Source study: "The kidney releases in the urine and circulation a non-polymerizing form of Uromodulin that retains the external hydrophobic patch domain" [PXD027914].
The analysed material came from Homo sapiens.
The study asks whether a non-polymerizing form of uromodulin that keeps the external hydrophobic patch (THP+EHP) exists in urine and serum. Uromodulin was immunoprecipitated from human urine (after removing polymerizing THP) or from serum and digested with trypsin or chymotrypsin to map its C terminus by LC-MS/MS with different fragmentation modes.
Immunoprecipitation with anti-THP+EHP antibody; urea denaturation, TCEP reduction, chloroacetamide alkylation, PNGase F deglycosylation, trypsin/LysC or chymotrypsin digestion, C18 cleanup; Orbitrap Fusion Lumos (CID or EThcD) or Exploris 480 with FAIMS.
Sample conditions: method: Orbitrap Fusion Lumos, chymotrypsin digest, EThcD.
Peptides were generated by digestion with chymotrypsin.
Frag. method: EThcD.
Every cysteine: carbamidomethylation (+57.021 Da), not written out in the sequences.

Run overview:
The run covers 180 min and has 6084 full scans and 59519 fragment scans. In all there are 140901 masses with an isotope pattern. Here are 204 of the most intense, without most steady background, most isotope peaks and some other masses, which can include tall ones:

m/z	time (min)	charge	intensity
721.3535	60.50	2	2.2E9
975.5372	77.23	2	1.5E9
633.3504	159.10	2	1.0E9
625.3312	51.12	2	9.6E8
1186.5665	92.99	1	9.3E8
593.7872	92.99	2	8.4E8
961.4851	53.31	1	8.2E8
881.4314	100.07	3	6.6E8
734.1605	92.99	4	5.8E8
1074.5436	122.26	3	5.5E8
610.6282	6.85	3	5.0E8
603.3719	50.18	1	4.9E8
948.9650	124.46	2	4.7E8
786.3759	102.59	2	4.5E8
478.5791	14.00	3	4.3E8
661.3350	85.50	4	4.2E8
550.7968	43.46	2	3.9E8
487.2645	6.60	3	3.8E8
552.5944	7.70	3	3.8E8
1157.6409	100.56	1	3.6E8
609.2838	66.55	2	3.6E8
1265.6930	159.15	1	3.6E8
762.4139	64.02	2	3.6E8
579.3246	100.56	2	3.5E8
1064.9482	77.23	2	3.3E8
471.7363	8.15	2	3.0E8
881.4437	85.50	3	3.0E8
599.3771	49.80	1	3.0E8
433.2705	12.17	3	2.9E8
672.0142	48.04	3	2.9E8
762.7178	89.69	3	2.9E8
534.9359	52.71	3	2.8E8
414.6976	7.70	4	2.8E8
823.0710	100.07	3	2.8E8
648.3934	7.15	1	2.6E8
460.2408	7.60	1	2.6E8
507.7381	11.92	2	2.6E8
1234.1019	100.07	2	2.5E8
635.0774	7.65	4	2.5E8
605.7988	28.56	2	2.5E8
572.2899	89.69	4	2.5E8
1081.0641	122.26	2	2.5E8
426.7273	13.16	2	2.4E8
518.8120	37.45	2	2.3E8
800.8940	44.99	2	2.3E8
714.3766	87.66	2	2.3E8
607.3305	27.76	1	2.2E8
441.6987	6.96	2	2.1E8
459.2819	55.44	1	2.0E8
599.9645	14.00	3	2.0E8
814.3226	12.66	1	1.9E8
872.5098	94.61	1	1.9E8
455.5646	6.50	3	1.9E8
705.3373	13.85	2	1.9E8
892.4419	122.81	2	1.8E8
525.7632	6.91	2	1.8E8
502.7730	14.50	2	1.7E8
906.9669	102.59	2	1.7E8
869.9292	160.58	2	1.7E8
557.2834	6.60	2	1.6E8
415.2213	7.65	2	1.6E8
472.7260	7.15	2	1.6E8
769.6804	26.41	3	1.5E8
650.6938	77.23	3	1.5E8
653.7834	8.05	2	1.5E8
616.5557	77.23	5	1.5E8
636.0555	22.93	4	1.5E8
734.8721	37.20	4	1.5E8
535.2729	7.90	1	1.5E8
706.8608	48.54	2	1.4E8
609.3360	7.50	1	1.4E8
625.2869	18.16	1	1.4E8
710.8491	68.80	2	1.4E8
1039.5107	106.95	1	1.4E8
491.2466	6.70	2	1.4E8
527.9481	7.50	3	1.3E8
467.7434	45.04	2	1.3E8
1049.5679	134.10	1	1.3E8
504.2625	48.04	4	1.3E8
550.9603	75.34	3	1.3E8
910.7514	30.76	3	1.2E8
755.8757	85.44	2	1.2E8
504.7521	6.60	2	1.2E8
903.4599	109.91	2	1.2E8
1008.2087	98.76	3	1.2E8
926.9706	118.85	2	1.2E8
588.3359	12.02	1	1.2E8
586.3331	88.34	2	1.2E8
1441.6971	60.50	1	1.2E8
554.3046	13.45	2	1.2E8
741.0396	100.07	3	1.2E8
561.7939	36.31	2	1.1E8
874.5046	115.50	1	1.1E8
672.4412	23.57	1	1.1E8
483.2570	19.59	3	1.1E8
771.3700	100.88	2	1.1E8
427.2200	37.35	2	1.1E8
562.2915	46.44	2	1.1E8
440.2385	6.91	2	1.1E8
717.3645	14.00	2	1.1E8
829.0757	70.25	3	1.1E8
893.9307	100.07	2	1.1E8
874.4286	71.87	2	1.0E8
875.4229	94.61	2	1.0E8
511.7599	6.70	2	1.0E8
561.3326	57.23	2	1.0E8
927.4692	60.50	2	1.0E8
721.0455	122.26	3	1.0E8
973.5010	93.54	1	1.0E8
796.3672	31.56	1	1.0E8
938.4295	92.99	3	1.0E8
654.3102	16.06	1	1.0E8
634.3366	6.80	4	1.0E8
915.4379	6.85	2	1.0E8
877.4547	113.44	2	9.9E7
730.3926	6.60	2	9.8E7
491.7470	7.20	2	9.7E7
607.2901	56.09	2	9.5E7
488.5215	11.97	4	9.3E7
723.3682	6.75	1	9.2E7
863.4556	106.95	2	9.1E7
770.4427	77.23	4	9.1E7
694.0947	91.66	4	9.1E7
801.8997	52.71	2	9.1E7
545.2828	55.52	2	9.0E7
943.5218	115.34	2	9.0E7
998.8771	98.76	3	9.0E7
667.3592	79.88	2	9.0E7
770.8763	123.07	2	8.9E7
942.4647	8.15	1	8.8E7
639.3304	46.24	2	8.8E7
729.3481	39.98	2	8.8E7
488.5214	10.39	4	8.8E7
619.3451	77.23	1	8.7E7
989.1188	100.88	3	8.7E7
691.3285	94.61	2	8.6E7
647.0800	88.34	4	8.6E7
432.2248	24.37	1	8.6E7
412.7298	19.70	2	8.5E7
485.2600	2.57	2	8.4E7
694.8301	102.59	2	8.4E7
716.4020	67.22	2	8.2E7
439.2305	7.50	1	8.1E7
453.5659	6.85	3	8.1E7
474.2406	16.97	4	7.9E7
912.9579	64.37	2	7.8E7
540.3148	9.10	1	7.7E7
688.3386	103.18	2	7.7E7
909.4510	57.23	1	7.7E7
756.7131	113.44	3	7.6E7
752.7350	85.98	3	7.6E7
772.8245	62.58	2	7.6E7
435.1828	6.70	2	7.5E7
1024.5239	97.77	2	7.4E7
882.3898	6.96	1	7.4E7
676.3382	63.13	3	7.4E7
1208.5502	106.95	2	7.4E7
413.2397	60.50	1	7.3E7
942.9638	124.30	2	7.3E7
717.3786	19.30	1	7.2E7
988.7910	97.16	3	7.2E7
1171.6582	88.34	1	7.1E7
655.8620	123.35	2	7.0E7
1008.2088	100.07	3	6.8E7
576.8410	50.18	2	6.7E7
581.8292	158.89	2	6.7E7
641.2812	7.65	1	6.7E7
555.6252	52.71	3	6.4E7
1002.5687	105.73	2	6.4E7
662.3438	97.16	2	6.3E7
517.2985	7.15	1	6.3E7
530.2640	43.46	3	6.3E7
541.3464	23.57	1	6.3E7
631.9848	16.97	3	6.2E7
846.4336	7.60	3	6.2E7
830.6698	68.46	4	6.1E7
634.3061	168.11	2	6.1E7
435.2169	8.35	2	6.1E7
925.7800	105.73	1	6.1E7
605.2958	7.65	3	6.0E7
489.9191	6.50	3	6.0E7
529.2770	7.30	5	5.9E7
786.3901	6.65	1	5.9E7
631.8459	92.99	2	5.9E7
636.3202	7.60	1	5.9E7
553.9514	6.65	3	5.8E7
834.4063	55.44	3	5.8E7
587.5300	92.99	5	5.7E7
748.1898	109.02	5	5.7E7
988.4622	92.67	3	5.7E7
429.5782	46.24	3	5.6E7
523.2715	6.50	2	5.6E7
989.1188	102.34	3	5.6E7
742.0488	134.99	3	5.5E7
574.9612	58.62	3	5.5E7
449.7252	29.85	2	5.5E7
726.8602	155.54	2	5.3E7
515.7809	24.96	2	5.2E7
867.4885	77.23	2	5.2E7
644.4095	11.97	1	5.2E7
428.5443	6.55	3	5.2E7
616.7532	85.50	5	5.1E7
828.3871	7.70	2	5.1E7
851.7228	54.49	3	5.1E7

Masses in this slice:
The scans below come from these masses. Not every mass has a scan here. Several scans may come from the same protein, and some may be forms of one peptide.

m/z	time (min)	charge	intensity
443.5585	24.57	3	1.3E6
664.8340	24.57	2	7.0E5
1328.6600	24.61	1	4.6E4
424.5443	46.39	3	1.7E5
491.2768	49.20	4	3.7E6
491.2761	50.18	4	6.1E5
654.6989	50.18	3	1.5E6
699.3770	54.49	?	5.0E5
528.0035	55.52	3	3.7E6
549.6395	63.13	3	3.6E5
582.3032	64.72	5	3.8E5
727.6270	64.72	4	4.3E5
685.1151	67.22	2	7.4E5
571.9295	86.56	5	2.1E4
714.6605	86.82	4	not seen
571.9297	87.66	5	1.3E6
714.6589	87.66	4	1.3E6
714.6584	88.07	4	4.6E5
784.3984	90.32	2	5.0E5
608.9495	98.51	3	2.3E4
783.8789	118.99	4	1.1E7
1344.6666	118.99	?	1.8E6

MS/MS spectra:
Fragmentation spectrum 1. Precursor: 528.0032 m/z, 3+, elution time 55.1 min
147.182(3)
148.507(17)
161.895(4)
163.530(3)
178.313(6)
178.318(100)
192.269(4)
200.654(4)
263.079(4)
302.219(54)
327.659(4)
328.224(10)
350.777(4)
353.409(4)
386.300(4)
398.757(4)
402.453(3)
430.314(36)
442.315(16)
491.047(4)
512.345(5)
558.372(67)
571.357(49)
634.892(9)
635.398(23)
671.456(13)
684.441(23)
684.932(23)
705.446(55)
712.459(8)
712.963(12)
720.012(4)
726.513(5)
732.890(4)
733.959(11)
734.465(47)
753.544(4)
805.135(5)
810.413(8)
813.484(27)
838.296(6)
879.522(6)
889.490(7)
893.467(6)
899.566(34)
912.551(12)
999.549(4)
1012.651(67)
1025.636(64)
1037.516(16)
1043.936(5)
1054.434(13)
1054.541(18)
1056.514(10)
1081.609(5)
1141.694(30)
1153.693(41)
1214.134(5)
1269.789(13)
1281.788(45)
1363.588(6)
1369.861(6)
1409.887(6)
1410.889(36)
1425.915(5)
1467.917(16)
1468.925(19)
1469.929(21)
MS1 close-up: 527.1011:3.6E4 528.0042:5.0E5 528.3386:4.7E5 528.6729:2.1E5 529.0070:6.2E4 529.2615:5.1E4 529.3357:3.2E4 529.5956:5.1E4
Marked peaks:
1425.915	y12
442.315	z4
571.357	z5
684.441	z6
813.484	z7
912.551	z8
1025.636	z9
1153.693	z10
1281.788	z11
1409.887	z12
705.446	z12(2+)
733.959	z13(2+)
302.219	c3
430.314	c4
558.372	c5
671.456	c6
899.566	c8
1012.651	c9
1141.694	c10
1269.789	c11
635.398	c11(2+)
684.932	c12(2+)
1467.917	c13
734.465	c13(2+)
1410.889	z12+H
1468.925	c13 M+1
1469.929	c13 M+2
Possible peptides:
- VGKKQLVEIEKVVL (prob. 99%)
Source protein: Haptoglobin-related protein (HPR, P00739) (or a close relative)

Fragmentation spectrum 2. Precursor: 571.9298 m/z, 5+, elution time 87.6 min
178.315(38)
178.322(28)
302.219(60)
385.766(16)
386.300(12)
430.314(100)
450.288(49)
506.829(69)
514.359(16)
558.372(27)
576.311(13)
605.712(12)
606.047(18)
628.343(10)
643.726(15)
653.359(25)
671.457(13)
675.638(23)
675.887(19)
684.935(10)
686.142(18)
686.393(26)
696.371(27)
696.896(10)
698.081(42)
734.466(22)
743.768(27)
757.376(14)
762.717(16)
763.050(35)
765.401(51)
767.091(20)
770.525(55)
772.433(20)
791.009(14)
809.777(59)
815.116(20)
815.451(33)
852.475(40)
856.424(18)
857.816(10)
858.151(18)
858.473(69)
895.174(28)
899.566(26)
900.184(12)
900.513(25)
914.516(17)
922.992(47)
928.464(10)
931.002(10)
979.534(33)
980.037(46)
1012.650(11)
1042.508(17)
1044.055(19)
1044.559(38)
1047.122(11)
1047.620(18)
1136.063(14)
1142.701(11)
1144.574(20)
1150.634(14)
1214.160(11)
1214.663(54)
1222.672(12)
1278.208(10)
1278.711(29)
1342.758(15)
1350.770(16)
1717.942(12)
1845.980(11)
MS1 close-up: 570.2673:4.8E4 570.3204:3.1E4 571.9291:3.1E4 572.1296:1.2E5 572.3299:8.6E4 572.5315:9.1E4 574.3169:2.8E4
Compared with scan 1, this peptide measures about 1273.62 Da heavier. Recurring here: scan 1's c3, c4, c5, c6, c8, c9, c12(2+) and c13(2+).
Marked peaks:
931.002	y16(2+)
772.433	y20(3+)
815.116	y21(3+)
857.816	y22(3+)
900.513	y23(3+)
628.343	z6
765.401	z7
928.464	z8
1042.508	z9
858.473	z15(2+)
922.992	z16(2+)
979.534	z17(2+)
653.359	z17(3+)
1044.055	z18(2+)
696.371	z18(3+)
767.091	z20(3+)
1214.160	z21(2+)
809.777	z21(3+)
1278.208	z22(2+)
852.475	z22(3+)
895.174	z23(3+)
302.219	c3
430.314	c4
558.372	c5
671.457	c6
770.525	c7
385.766	c7(2+)
899.566	c8
450.288	c8(2+)
1012.650	c9
506.829	c9(2+)
684.935	c12(2+)
734.466	c13(2+)
791.009	c14(2+)
605.712	c16(3+)
643.726	c17(3+)
698.081	c18(3+)
743.768	c19(3+)
1342.758	c23(2+)
914.516	c24(3+)
1845.980	z16+H
606.047	c16(3+) M+1
815.451	y21(3+) M+1
858.151	y22(3+) M+1
980.037	z17(2+) M+1
1044.559	z18(2+) M+1
1278.711	z22(2+) M+1
Possible peptides:
- VGKKQLVEIEKVVLHPNYHQVDIGL (prob. 99%)
Source protein: Haptoglobin-related protein (HPR, P00739)

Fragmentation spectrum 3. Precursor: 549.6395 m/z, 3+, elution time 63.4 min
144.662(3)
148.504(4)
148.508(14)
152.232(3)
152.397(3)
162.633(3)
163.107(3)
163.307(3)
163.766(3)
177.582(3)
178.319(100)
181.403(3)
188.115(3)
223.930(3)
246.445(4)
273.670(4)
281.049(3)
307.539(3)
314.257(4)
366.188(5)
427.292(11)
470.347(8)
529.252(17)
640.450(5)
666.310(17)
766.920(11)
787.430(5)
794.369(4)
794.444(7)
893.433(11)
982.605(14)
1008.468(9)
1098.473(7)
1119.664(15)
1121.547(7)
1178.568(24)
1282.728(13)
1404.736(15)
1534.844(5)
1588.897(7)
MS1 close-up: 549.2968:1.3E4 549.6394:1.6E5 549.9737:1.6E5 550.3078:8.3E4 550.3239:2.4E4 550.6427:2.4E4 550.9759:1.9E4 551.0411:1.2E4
Marked peaks:
470.347	z4
640.450	z6
982.605	z9
1119.664	z10
1282.728	z11
366.188	c3
529.252	c4
666.310	c5
794.369	c6
893.433	c7
1008.468	c8
1121.547	c9
1178.568	c10
1404.736	c12
766.920	c13(2+)
Possible peptides:
- HPNYHQVDIGLIKL (prob. 99%)
Source protein: Haptoglobin-related protein (HPR, P00739)

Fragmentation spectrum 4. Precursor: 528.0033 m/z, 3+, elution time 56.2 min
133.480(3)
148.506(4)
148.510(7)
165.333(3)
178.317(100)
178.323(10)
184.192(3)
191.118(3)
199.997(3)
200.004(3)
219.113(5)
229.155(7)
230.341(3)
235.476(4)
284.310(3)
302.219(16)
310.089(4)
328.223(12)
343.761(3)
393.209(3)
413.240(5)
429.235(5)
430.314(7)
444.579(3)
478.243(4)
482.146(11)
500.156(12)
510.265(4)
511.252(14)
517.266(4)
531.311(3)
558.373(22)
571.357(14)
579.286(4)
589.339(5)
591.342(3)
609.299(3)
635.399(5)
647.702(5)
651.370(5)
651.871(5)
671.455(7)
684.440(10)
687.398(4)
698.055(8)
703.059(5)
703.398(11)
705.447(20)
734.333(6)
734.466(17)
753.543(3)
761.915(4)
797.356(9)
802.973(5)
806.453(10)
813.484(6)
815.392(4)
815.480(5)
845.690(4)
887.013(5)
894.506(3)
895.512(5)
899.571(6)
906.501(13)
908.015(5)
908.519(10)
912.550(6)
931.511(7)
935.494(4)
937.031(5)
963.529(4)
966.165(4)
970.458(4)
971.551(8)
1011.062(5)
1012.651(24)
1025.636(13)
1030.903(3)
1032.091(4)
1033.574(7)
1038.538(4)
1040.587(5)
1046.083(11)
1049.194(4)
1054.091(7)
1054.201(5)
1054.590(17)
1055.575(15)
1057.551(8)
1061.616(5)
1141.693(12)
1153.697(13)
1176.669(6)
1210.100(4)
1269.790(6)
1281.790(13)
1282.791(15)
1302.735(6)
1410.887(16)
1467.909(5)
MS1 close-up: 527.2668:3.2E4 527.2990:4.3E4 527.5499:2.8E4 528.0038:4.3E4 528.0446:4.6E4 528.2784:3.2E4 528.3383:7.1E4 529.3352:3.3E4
Same precursor as scan 1. The peaks in common include scan 1's z5, z6, z7, z8, z9, z10, z11 and z12(2+).
Marked peaks:
571.357	z5
684.440	z6
813.484	z7
912.550	z8
1025.636	z9
1153.697	z10
1281.790	z11
705.447	z12(2+)
302.219	c3
430.314	c4
558.373	c5
671.455	c6
899.571	c8
1012.651	c9
1141.693	c10
1269.790	c11
635.399	c11(2+)
734.466	c13(2+)
1282.791	z11+H
1410.887	z12+H
1467.909	z13+H
Possible peptides:
- VGKKQLVEIEKVVL (prob. 99%)
Source protein: Haptoglobin-related protein (HPR, P00739) (or a close relative)

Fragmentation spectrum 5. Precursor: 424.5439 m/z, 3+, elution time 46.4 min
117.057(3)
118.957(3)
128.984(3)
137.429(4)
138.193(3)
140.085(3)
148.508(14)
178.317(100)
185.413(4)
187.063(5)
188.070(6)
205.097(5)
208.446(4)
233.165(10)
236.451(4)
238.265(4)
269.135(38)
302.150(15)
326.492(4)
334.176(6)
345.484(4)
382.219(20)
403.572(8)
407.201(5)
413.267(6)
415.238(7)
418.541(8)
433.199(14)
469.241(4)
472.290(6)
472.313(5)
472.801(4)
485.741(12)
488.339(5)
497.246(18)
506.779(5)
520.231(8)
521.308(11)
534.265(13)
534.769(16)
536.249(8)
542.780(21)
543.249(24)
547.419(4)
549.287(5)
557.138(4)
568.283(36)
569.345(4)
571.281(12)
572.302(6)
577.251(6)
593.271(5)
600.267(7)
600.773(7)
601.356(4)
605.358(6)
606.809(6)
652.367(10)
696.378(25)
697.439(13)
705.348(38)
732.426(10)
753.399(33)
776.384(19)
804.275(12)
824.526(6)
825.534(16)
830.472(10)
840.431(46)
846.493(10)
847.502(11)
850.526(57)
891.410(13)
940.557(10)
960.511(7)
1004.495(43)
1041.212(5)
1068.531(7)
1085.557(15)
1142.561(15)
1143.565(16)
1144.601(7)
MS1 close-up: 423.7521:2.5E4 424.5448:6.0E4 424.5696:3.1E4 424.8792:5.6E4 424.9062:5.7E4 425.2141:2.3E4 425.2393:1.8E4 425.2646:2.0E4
Marked peaks:
205.097	y1
302.150	y2
536.249	y4
593.271	y5
433.199	z3
520.231	z4
577.251	z5
705.348	z6
776.384	z7
891.410	z8
1004.495	z9
571.281	z10(2+)
485.741	b10(2+)
534.265	b11(2+)
269.135	c3
382.219	c4
497.246	c5
568.283	c6
696.378	c7
753.399	c8
840.431	c9
542.780	c11(2+)
1142.561	z10+H
418.541	prec-H2O(3+)
534.769	b11(2+) M+1
1143.565	z10+H M+1
Possible peptides:
- GGHLDAKGSFPW (prob. 99%)
Source protein: Haptoglobin-related protein (HPR, P00739) (or a close relative)

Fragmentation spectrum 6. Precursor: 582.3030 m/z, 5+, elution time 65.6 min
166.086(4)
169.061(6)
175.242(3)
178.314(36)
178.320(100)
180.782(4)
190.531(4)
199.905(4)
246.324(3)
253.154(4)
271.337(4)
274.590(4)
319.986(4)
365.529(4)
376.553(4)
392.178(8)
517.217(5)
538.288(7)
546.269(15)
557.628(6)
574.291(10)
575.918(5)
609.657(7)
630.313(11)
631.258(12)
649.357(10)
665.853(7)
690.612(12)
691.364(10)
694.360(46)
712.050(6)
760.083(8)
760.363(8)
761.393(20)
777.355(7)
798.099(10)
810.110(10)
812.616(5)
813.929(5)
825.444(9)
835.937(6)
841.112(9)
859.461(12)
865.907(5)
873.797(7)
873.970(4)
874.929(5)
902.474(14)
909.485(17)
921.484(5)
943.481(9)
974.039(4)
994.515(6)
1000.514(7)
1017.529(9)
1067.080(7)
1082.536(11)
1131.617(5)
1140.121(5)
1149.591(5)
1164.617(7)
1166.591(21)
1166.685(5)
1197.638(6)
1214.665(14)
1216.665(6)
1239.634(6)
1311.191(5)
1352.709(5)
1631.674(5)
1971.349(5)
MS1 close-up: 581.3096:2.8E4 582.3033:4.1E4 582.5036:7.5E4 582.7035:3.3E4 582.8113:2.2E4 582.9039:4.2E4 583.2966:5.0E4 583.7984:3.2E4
Marked peaks:
166.086	y1
760.363	y6
517.217	z4
631.258	z5
1082.536	z9
761.393	z14(2+)
825.444	z15(2+)
873.970	z16(2+)
909.485	z17(2+)
649.357	z18(3+)
902.474	z24(3+)
921.484	z25(3+)
392.178	c4
777.355	c7
546.269	c9(2+)
630.313	c11(2+)
694.360	c12(2+)
835.937	c15(2+)
557.628	c15(3+)
609.657	c17(3+)
760.083	c21(3+)
798.099	c22(3+)
841.112	c23(3+)
1352.709	y24-NH3(2+)
1239.634	z11+H
169.061	b2-H2O
Possible peptides:
- EGSTCPKWKAPKSPVGVQPILNEHTF (prob. 99%)
Source protein: Haptoglobin-related protein (HPR, P00739)

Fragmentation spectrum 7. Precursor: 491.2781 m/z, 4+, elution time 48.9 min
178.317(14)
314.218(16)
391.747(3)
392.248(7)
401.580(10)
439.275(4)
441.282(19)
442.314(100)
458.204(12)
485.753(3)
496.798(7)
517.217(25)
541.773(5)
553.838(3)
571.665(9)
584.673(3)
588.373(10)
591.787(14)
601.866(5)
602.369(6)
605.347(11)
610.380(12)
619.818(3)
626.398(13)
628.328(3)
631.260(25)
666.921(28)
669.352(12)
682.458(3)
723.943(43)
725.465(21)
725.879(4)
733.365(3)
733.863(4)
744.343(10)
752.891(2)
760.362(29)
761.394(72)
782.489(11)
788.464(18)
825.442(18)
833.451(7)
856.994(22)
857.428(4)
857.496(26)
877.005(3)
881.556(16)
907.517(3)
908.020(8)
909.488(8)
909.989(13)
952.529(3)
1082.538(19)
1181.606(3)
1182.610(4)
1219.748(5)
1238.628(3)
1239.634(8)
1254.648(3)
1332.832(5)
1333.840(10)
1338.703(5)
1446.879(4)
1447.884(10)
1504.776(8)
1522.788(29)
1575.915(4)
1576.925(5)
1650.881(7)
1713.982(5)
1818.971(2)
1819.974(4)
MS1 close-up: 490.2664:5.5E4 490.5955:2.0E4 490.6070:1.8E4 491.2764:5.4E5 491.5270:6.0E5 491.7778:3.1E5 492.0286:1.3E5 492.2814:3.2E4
Relative to scan 6, this peptide measures about 945.40 Da lighter. Shared peaks include scan 6's y6, z4, z5, z9, z14(2+), z15(2+) and z17(2+).
Marked peaks:
760.362	y6
485.753	y8(2+)
1254.648	y11
833.451	y15(2+)
517.217	z4
631.260	z5
744.343	z6
857.428	z7
1082.538	z9
541.773	z9(2+)
1181.606	z10
1238.628	z11
619.818	z11(2+)
669.352	z12(2+)
761.394	z14(2+)
825.442	z15(2+)
909.488	z17(2+)
496.798	b10(2+)
601.866	b12(2+)
401.580	b12(3+)
439.275	b13(3+)
314.218	c3
442.314	c4
626.398	c6
725.465	c7
782.489	c8
391.747	c8(2+)
881.556	c9
441.282	c9(2+)
553.838	c11(2+)
1219.748	c12
610.380	c12(2+)
1332.832	c13
666.921	c13(2+)
1446.879	c14
723.943	c14(2+)
1575.915	c15
788.464	c15(2+)
856.994	c16(2+)
571.665	c16(3+)
907.517	c17(2+)
605.347	c17(3+)
1182.610	z10+H
1239.634	z11+H
1338.703	z12+H
1522.788	z14+H
1650.881	z15+H
1818.971	z17+H
602.369	b12(2+) M+1
857.496	c16(2+) M+1
909.989	z17(2+) M+1
1576.925	c15 M+1
1819.974	z17+H M+1
Possible peptides:
- KAPKSPVGVQPILNEHTF (prob. 99%)
Source protein: Haptoglobin-related protein (HPR, P00739)

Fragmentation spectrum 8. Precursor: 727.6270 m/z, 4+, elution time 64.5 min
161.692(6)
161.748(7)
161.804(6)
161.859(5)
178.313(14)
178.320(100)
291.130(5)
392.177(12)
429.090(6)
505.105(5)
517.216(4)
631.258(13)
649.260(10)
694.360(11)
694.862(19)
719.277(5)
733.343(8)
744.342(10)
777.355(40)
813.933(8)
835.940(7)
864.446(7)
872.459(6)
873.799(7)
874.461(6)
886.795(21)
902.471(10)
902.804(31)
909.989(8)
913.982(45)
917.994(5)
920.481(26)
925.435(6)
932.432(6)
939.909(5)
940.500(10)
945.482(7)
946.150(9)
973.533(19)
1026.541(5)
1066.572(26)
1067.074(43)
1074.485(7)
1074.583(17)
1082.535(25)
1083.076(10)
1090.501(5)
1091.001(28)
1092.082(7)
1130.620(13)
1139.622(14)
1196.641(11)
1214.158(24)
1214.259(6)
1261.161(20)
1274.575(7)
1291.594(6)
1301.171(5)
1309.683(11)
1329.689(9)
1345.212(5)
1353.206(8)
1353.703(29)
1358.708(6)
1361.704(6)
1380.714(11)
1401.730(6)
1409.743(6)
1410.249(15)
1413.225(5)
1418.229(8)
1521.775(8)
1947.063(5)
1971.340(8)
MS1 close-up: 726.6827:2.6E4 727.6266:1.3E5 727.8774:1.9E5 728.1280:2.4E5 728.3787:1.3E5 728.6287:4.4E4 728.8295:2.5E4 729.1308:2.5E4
Same neutral mass as scan 6, in a different charge state. Recurring here: scan 6's c4, c7, c12(2+), c15(2+), z4, z5, z9 and z24(3+).
Marked peaks:
1353.703	y12
517.216	z4
631.258	z5
744.342	z6
1082.535	z9
1521.775	z14
973.533	z18(2+)
1066.572	z19(2+)
1130.620	z20(2+)
1309.683	z23(2+)
1353.206	z24(2+)
902.471	z24(3+)
291.130	c3
392.177	c4
649.260	c6
777.355	c7
694.360	c12(2+)
835.940	c15(2+)
864.446	c16(2+)
913.982	c17(2+)
1026.541	c19(2+)
1083.076	c20(2+)
1139.622	c21(2+)
1196.641	c22(2+)
1261.161	c23(2+)
1329.689	c24(2+)
886.795	c24(3+)
920.481	c25(3+)
1380.714	y25-H2O(2+)
1947.063	z18+H
694.862	c12(2+) M+1
1067.074	z19(2+) M+1
Possible peptides:
- EGSTCPKWKAPKSPVGVQPILNEHTF (prob. 99%)
Source protein: Haptoglobin-related protein (HPR, P00739)

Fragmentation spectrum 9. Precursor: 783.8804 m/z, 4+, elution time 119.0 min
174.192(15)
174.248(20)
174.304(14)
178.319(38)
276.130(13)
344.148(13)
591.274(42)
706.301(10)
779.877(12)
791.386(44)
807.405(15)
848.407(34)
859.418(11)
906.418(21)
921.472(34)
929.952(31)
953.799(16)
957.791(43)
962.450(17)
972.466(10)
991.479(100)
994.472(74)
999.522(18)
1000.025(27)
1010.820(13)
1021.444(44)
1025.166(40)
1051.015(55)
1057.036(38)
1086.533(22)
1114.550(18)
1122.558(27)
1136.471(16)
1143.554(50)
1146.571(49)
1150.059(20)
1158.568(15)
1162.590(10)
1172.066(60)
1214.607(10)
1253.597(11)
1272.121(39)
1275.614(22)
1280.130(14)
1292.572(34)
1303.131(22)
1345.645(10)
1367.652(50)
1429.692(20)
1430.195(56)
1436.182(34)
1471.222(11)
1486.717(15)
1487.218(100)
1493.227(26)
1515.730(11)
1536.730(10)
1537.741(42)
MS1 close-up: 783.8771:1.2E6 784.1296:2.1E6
Marked peaks:
807.405	y6
1162.590	y10
1122.558	y19(2+)
1280.130	y22(2+)
791.386	z6
848.407	z7
962.450	z8
1146.571	z10
1275.614	z11
921.472	z16(2+)
999.522	z17(2+)
1057.036	z18(2+)
1114.550	z19(2+)
1214.607	z21(2+)
1272.121	z22(2+)
1429.692	z25(2+)
1486.717	z26(2+)
991.479	z26(3+)
276.130	c3
591.274	c6
706.301	c7
906.418	c9
1021.444	c10
1136.471	c11
1292.572	c12
929.952	c17(2+)
994.472	c18(2+)
1051.015	c19(2+)
1086.533	c20(2+)
1143.554	c21(2+)
1172.066	c22(2+)
1253.597	c23(2+)
1303.131	c24(2+)
1367.652	c25(2+)
1436.182	c26(2+)
957.791	c26(3+)
1000.025	z17(2+) M+1
1430.195	z25(2+) M+1
Possible peptides:
- SGNDVTDISDDRFPKPPEIANGYVEHLF (prob. 99%)
Source protein: Haptoglobin-related protein (HPR, P00739)

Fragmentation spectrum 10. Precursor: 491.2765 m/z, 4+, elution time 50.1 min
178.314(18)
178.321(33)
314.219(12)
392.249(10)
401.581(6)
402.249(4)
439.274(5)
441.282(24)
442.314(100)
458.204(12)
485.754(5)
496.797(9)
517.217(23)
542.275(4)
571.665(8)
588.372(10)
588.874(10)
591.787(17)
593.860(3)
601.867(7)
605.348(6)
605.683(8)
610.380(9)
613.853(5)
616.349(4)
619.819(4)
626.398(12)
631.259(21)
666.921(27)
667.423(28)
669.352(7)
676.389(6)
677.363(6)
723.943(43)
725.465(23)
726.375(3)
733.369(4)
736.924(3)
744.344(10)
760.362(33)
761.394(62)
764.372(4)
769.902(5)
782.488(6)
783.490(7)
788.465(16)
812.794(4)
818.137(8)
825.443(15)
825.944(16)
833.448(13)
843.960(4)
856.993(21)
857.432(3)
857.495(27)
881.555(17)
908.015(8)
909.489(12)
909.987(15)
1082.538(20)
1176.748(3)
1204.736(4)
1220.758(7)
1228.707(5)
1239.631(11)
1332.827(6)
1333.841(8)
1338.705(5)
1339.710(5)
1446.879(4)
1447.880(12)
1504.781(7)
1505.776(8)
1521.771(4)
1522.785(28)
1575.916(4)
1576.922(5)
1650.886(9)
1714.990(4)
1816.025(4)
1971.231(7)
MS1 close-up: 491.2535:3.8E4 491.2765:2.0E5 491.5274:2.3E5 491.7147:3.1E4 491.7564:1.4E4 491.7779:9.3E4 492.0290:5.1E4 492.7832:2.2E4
Same precursor as scan 7. Shared peaks include that scan's z6, z7, z9, z11(2+), z12(2+), z14(2+), z15(2+) and z17(2+).
Marked peaks:
760.362	y6
485.754	y8(2+)
677.363	y12(2+)
833.448	y15(2+)
517.217	z4
631.259	z5
744.344	z6
857.432	z7
1082.538	z9
619.819	z11(2+)
669.352	z12(2+)
1521.771	z14
761.394	z14(2+)
825.443	z15(2+)
909.489	z17(2+)
496.797	b10(2+)
601.867	b12(2+)
401.581	b12(3+)
439.274	b13(3+)
314.219	c3
442.314	c4
626.398	c6
725.465	c7
782.488	c8
881.555	c9
441.282	c9(2+)
610.380	c12(2+)
1332.827	c13
666.921	c13(2+)
1446.879	c14
723.943	c14(2+)
1575.916	c15
788.465	c15(2+)
856.993	c16(2+)
571.665	c16(3+)
605.348	c17(3+)
1239.631	z11+H
1338.705	z12+H
1522.785	z14+H
1650.886	z15+H
605.683	c17(3+) M+1
667.423	c13(2+) M+1
825.944	z15(2+) M+1
857.495	c16(2+) M+1
909.987	z17(2+) M+1
1333.841	c13 M+1
1339.710	z12+H M+1
1576.922	c15 M+1
Possible peptides:
- KAPKSPVGVQPILNEHTF (prob. 99%)
Source protein: Haptoglobin-related protein (HPR, P00739)

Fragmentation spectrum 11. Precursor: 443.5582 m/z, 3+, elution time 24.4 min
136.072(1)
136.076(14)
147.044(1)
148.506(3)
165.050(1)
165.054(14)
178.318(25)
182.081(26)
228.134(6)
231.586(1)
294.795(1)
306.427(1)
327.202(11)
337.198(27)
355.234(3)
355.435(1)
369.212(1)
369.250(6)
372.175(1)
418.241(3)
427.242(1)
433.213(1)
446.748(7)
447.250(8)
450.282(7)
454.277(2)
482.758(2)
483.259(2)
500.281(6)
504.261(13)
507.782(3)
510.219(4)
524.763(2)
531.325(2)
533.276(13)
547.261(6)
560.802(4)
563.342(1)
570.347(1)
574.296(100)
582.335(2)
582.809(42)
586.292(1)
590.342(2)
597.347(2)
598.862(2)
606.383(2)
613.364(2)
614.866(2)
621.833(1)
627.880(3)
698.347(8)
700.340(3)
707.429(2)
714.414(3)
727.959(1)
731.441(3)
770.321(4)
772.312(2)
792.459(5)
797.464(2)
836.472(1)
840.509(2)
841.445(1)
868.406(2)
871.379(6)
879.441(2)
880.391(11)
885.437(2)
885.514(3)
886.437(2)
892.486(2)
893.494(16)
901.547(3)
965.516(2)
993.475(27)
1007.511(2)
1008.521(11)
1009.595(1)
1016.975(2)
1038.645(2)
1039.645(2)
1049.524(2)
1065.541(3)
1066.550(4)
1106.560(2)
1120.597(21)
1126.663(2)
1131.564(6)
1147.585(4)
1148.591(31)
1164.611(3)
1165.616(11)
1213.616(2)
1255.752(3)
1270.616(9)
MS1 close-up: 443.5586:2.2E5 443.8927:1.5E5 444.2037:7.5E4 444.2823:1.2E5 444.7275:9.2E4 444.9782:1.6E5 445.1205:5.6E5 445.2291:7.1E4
Marked peaks:
182.081	y1
510.219	y5
880.391	z8
993.475	z9
524.763	b9(2+)
1147.585	b10
574.296	b10(2+)
337.198	c2
450.282	c3
606.383	c4
707.429	c5
836.472	c6
893.494	c7
447.250	c7(2+)
1008.521	c8
1065.541	c9
533.276	c9(2+)
1164.611	c10
582.809	c10(2+)
892.486	c7-H
1007.511	c8-H
500.281	int LRTE
136.076	imm(Y)
1066.550	c9 M+1
Possible peptides:
- YRLRTEGDGVY (prob. 99%)
Source protein: Haptoglobin-related protein (HPR, P00739)

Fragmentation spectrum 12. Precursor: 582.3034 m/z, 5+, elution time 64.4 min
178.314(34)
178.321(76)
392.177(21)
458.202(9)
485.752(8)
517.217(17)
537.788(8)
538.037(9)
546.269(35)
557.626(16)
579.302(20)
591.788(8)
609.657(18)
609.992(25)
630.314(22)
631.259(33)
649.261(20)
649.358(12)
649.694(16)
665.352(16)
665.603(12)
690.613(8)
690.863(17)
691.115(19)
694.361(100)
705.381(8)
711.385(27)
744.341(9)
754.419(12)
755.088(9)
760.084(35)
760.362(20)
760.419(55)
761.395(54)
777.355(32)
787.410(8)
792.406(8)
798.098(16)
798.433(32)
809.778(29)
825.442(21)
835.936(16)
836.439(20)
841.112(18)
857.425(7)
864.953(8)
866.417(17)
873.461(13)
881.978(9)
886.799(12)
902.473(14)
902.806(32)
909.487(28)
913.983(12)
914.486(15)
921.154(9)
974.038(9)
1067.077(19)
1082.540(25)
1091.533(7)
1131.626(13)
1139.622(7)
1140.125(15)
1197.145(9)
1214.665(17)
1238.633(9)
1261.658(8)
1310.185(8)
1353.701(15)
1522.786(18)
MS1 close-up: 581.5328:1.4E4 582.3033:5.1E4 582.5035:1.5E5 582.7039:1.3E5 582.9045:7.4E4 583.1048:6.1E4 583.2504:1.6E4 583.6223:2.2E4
The same neutral mass as scan 8, at another charge and at about the same time. Recurring here: scan 8's c17(2+), c21(2+), c24(3+), z4, z5, z6, z9 and z24(3+).
Marked peaks:
760.362	y6
485.752	y8(2+)
881.978	y16(2+)
517.217	z4
631.259	z5
744.341	z6
857.425	z7
1082.540	z9
1238.633	z11
761.395	z14(2+)
825.442	z15(2+)
909.487	z17(2+)
649.358	z18(3+)
711.385	z19(3+)
902.473	z24(3+)
392.177	c4
649.261	c6
777.355	c7
1091.533	c9
546.269	c9(2+)
630.314	c11(2+)
694.361	c12(2+)
835.936	c15(2+)
557.626	c15(3+)
913.983	c17(2+)
609.657	c17(3+)
1139.622	c21(2+)
760.084	c21(3+)
798.098	c22(3+)
841.112	c23(3+)
886.799	c24(3+)
1522.786	z14+H
609.992	c17(3+) M+1
649.694	z18(3+) M+1
760.419	c21(3+) M+1
798.433	c22(3+) M+1
836.439	c15(2+) M+1
902.806	z24(3+) M+1
914.486	c17(2+) M+1
1140.125	c21(2+) M+1
Possible peptides:
- EGSTCPKWKAPKSPVGVQPILNEHTF (prob. 99%)
Source protein: Haptoglobin-related protein (HPR, P00739)

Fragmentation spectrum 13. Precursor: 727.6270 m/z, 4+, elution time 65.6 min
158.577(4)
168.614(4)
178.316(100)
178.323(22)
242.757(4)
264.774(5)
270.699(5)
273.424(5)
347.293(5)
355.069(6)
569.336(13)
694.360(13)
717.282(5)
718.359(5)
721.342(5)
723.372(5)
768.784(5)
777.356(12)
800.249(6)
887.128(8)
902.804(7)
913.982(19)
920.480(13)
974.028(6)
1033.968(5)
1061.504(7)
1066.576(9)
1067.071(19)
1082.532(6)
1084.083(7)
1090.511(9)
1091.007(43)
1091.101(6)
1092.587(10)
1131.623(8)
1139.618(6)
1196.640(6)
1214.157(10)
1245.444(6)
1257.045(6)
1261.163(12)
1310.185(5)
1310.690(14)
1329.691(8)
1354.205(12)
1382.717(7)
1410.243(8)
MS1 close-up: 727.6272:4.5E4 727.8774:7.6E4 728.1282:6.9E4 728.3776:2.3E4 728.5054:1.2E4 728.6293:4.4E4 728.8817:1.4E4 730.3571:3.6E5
The same precursor as scan 8. Shared peaks include scan 8's c17(2+), c21(2+), c22(2+), c23(2+), c24(2+), c25(3+), z9 and z19(2+).
Marked peaks:
1082.532	z9
1066.576	z19(2+)
777.356	c7
694.360	c12(2+)
913.982	c17(2+)
1139.618	c21(2+)
1196.640	c22(2+)
1261.163	c23(2+)
1329.691	c24(2+)
920.480	c25(3+)
723.372	prec-NH3(4+)
1067.071	z19(2+) M+1
Possible peptides:
- EGSTCPKWKAPKSPVGVQPILNEHTF (prob. 90%)
Source protein: Haptoglobin-related protein (HPR, P00739)

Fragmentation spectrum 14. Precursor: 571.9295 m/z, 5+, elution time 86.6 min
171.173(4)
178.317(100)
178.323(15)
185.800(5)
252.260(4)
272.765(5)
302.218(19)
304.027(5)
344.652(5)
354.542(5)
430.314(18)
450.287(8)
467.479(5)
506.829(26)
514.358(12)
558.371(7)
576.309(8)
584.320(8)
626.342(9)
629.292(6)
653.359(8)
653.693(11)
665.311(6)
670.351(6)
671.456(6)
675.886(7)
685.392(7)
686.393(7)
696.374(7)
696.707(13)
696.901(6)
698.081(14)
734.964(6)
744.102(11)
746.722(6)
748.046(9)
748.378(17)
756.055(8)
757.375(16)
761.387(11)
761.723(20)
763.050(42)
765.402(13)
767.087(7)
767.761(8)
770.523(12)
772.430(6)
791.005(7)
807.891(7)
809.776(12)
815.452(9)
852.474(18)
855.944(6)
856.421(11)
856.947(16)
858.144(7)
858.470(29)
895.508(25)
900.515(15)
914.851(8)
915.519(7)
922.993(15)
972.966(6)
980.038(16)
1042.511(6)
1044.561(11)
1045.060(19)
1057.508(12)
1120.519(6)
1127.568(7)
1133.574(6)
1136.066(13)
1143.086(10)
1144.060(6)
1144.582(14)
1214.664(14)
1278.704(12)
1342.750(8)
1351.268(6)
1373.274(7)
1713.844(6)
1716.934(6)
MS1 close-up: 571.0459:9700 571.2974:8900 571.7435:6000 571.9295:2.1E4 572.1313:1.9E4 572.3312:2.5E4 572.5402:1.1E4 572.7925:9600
The same precursor as scan 2. Shared peaks include scan 2's z9, z15(2+), z16(2+), z17(3+), z18(3+), z20(3+), z21(3+) and z22(3+).
Marked peaks:
772.430	y20(3+)
900.515	y23(3+)
765.402	z7
1042.511	z9
858.470	z15(2+)
922.993	z16(2+)
653.359	z17(3+)
696.374	z18(3+)
767.087	z20(3+)
809.776	z21(3+)
852.474	z22(3+)
302.218	c3
430.314	c4
558.371	c5
671.456	c6
770.523	c7
450.287	c8(2+)
506.829	c9(2+)
791.005	c14(2+)
698.081	c18(3+)
895.508	c23(3+)
1716.934	z15+H
653.693	z17(3+) M+1
696.707	z18(3+) M+1
Possible peptides:
- VGKKQLVEIEKVVLHPNYHQVDIGL (prob. 99%)
Source protein: Haptoglobin-related protein (HPR, P00739)

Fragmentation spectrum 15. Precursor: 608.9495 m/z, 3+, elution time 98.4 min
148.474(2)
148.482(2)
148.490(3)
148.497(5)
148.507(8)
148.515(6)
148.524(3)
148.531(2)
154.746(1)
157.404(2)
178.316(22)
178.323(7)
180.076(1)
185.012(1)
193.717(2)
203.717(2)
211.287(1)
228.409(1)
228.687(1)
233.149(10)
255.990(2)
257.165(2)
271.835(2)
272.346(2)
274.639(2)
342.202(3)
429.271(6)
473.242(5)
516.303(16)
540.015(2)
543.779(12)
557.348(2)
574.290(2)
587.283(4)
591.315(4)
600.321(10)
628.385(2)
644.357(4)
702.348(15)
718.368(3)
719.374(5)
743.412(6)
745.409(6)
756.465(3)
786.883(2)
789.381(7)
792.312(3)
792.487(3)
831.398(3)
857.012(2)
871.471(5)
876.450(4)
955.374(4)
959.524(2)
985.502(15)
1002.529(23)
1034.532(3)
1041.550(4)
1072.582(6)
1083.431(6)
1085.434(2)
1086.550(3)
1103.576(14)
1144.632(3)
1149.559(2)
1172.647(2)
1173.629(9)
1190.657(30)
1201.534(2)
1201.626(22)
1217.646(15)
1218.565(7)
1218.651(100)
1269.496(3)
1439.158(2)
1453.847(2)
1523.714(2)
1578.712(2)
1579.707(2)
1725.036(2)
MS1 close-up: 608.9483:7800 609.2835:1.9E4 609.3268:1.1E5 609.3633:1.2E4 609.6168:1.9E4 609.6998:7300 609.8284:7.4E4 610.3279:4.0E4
Marked peaks:
792.312	z6
955.374	z7
1083.431	z8
1269.496	z10
1578.712	z13
557.348	c5
628.385	c6
743.412	c7
871.471	c8
1034.532	c9
1149.559	c10
1523.714	c13
1579.707	z13+H
Possible peptides:
- VMLPVADQYDCITHY (prob. 90%)
Source protein: Haptoglobin-related protein (HPR, P00739)

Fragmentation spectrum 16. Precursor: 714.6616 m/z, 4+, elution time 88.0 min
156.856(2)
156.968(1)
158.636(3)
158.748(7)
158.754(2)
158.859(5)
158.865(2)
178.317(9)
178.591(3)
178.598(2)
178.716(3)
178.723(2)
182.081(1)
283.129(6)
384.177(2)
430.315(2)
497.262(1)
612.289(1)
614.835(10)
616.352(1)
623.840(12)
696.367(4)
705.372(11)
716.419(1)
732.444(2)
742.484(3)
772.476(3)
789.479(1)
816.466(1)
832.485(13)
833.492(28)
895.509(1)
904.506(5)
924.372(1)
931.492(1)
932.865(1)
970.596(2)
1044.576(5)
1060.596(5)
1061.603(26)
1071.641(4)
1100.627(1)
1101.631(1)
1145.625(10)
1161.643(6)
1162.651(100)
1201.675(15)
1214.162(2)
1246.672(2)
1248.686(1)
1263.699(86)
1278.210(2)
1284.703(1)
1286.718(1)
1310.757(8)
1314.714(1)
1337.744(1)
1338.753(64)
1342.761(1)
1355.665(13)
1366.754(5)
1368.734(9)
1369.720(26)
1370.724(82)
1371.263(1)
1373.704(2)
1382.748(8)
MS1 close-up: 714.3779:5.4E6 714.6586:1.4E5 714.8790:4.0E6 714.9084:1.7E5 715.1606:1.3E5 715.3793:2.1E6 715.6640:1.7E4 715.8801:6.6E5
Same neutral mass as scan 2, at another charge and at about the same time. The peaks in common include scan 2's c4, c23(2+), z18(3+), z21(2+) and z22(2+).
Marked peaks:
696.367	z18(3+)
1214.162	z21(2+)
1278.210	z22(2+)
430.315	c4
1342.761	c23(2+)
895.509	c23(3+)
1371.263	c24(2+)
1161.643	b20-H2O(2+)
Possible peptides:
- VGKKQLVEIEKVVLHPNYHQVDIGL (prob. 60%)
- something else (prob. 40%)
Source protein: Haptoglobin-related protein (HPR, P00739), if the peptide is right

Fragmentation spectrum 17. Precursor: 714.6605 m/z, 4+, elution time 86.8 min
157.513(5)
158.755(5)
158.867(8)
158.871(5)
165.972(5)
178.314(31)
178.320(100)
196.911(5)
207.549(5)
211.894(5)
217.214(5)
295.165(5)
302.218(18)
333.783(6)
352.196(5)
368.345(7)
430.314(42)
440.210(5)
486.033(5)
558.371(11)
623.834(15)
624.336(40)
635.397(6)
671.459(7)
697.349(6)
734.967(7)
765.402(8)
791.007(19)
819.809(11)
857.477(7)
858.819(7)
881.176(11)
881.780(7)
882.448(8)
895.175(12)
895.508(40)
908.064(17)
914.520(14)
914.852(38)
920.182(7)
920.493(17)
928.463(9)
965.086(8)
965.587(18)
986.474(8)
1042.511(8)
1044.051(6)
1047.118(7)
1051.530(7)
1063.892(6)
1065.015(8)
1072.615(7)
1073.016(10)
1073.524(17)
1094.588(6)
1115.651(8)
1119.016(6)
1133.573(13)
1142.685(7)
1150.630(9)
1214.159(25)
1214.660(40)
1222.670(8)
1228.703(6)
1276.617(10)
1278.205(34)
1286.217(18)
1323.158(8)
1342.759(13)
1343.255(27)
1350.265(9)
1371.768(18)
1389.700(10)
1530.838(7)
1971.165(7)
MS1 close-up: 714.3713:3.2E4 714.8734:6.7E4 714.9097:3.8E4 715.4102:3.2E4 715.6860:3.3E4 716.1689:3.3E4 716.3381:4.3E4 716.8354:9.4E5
Same neutral mass as scan 2, in a different charge state. The peaks in common include that scan's c24(3+), z7, z8, z9, z18(2+), z21(2+), z22(2+) and z23(3+).
Marked peaks:
1286.217	y22(2+)
1350.265	y23(2+)
765.402	z7
928.463	z8
1042.511	z9
1276.617	z11
1389.700	z12
1044.051	z18(2+)
1214.159	z21(2+)
1278.205	z22(2+)
895.175	z23(3+)
302.218	c3
430.314	c4
558.371	c5
671.459	c6
635.397	c11(2+)
791.007	c14(2+)
908.064	c16(2+)
965.086	c17(2+)
1228.703	c21(2+)
1342.759	c23(2+)
895.508	c23(3+)
914.520	c24(3+)
857.477	y15-H2O(2+)
914.852	c24(3+) M+1
965.587	c17(2+) M+1
1214.660	z21(2+) M+1
1343.255	c23(2+) M+1
Possible peptides:
- VGKKQLVEIEKVVLHPNYHQVDIGL (prob. 99%)
Source protein: Haptoglobin-related protein (HPR, P00739)

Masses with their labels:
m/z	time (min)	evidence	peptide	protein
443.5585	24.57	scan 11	YRLRTEGDGVY	HPR
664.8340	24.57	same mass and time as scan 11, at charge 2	YRLRTEGDGVY	HPR
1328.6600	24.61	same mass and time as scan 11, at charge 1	YRLRTEGDGVY	HPR
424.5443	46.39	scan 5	GGHLDAKGSFPW	HPR (or a close relative)
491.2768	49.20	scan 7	KAPKSPVGVQPILNEHTF	HPR
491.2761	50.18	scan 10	KAPKSPVGVQPILNEHTF	HPR
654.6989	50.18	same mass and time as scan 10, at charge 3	KAPKSPVGVQPILNEHTF	HPR
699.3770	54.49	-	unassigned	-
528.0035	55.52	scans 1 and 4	VGKKQLVEIEKVVL	HPR (or a close relative)
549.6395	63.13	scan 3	HPNYHQVDIGLIKL	HPR
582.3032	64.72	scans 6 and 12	EGSTCPKWKAPKSPVGVQPILNEHTF	HPR
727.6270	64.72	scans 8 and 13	EGSTCPKWKAPKSPVGVQPILNEHTF	HPR
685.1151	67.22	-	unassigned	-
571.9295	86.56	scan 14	VGKKQLVEIEKVVLHPNYHQVDIGL	HPR
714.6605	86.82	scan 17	VGKKQLVEIEKVVLHPNYHQVDIGL	HPR
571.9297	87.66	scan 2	VGKKQLVEIEKVVLHPNYHQVDIGL	HPR
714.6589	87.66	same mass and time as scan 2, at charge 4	VGKKQLVEIEKVVLHPNYHQVDIGL	HPR
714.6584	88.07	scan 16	VGKKQLVEIEKVVLHPNYHQVDIGL (uncertain)	HPR, if the peptide is right
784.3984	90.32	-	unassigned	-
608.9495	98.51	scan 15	VMLPVADQYDCITHY	HPR
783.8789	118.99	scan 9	SGNDVTDISDDRFPKPPEIANGYVEHLF	HPR
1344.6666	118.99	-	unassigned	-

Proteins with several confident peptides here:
- Scans 1, 2, 3, 4, 5, 6, 7, 8, 9, 10, 11, 12, 13, 14, 15 and 17: 9 peptides of Haptoglobin-related protein (HPR, P00739). These scans cover residues 22-49, 57-67, 106-117, 167-194 and 241-281 of its 348 residues. 2 of the peptides could also come from a close relative. Scan 16 may belong here too.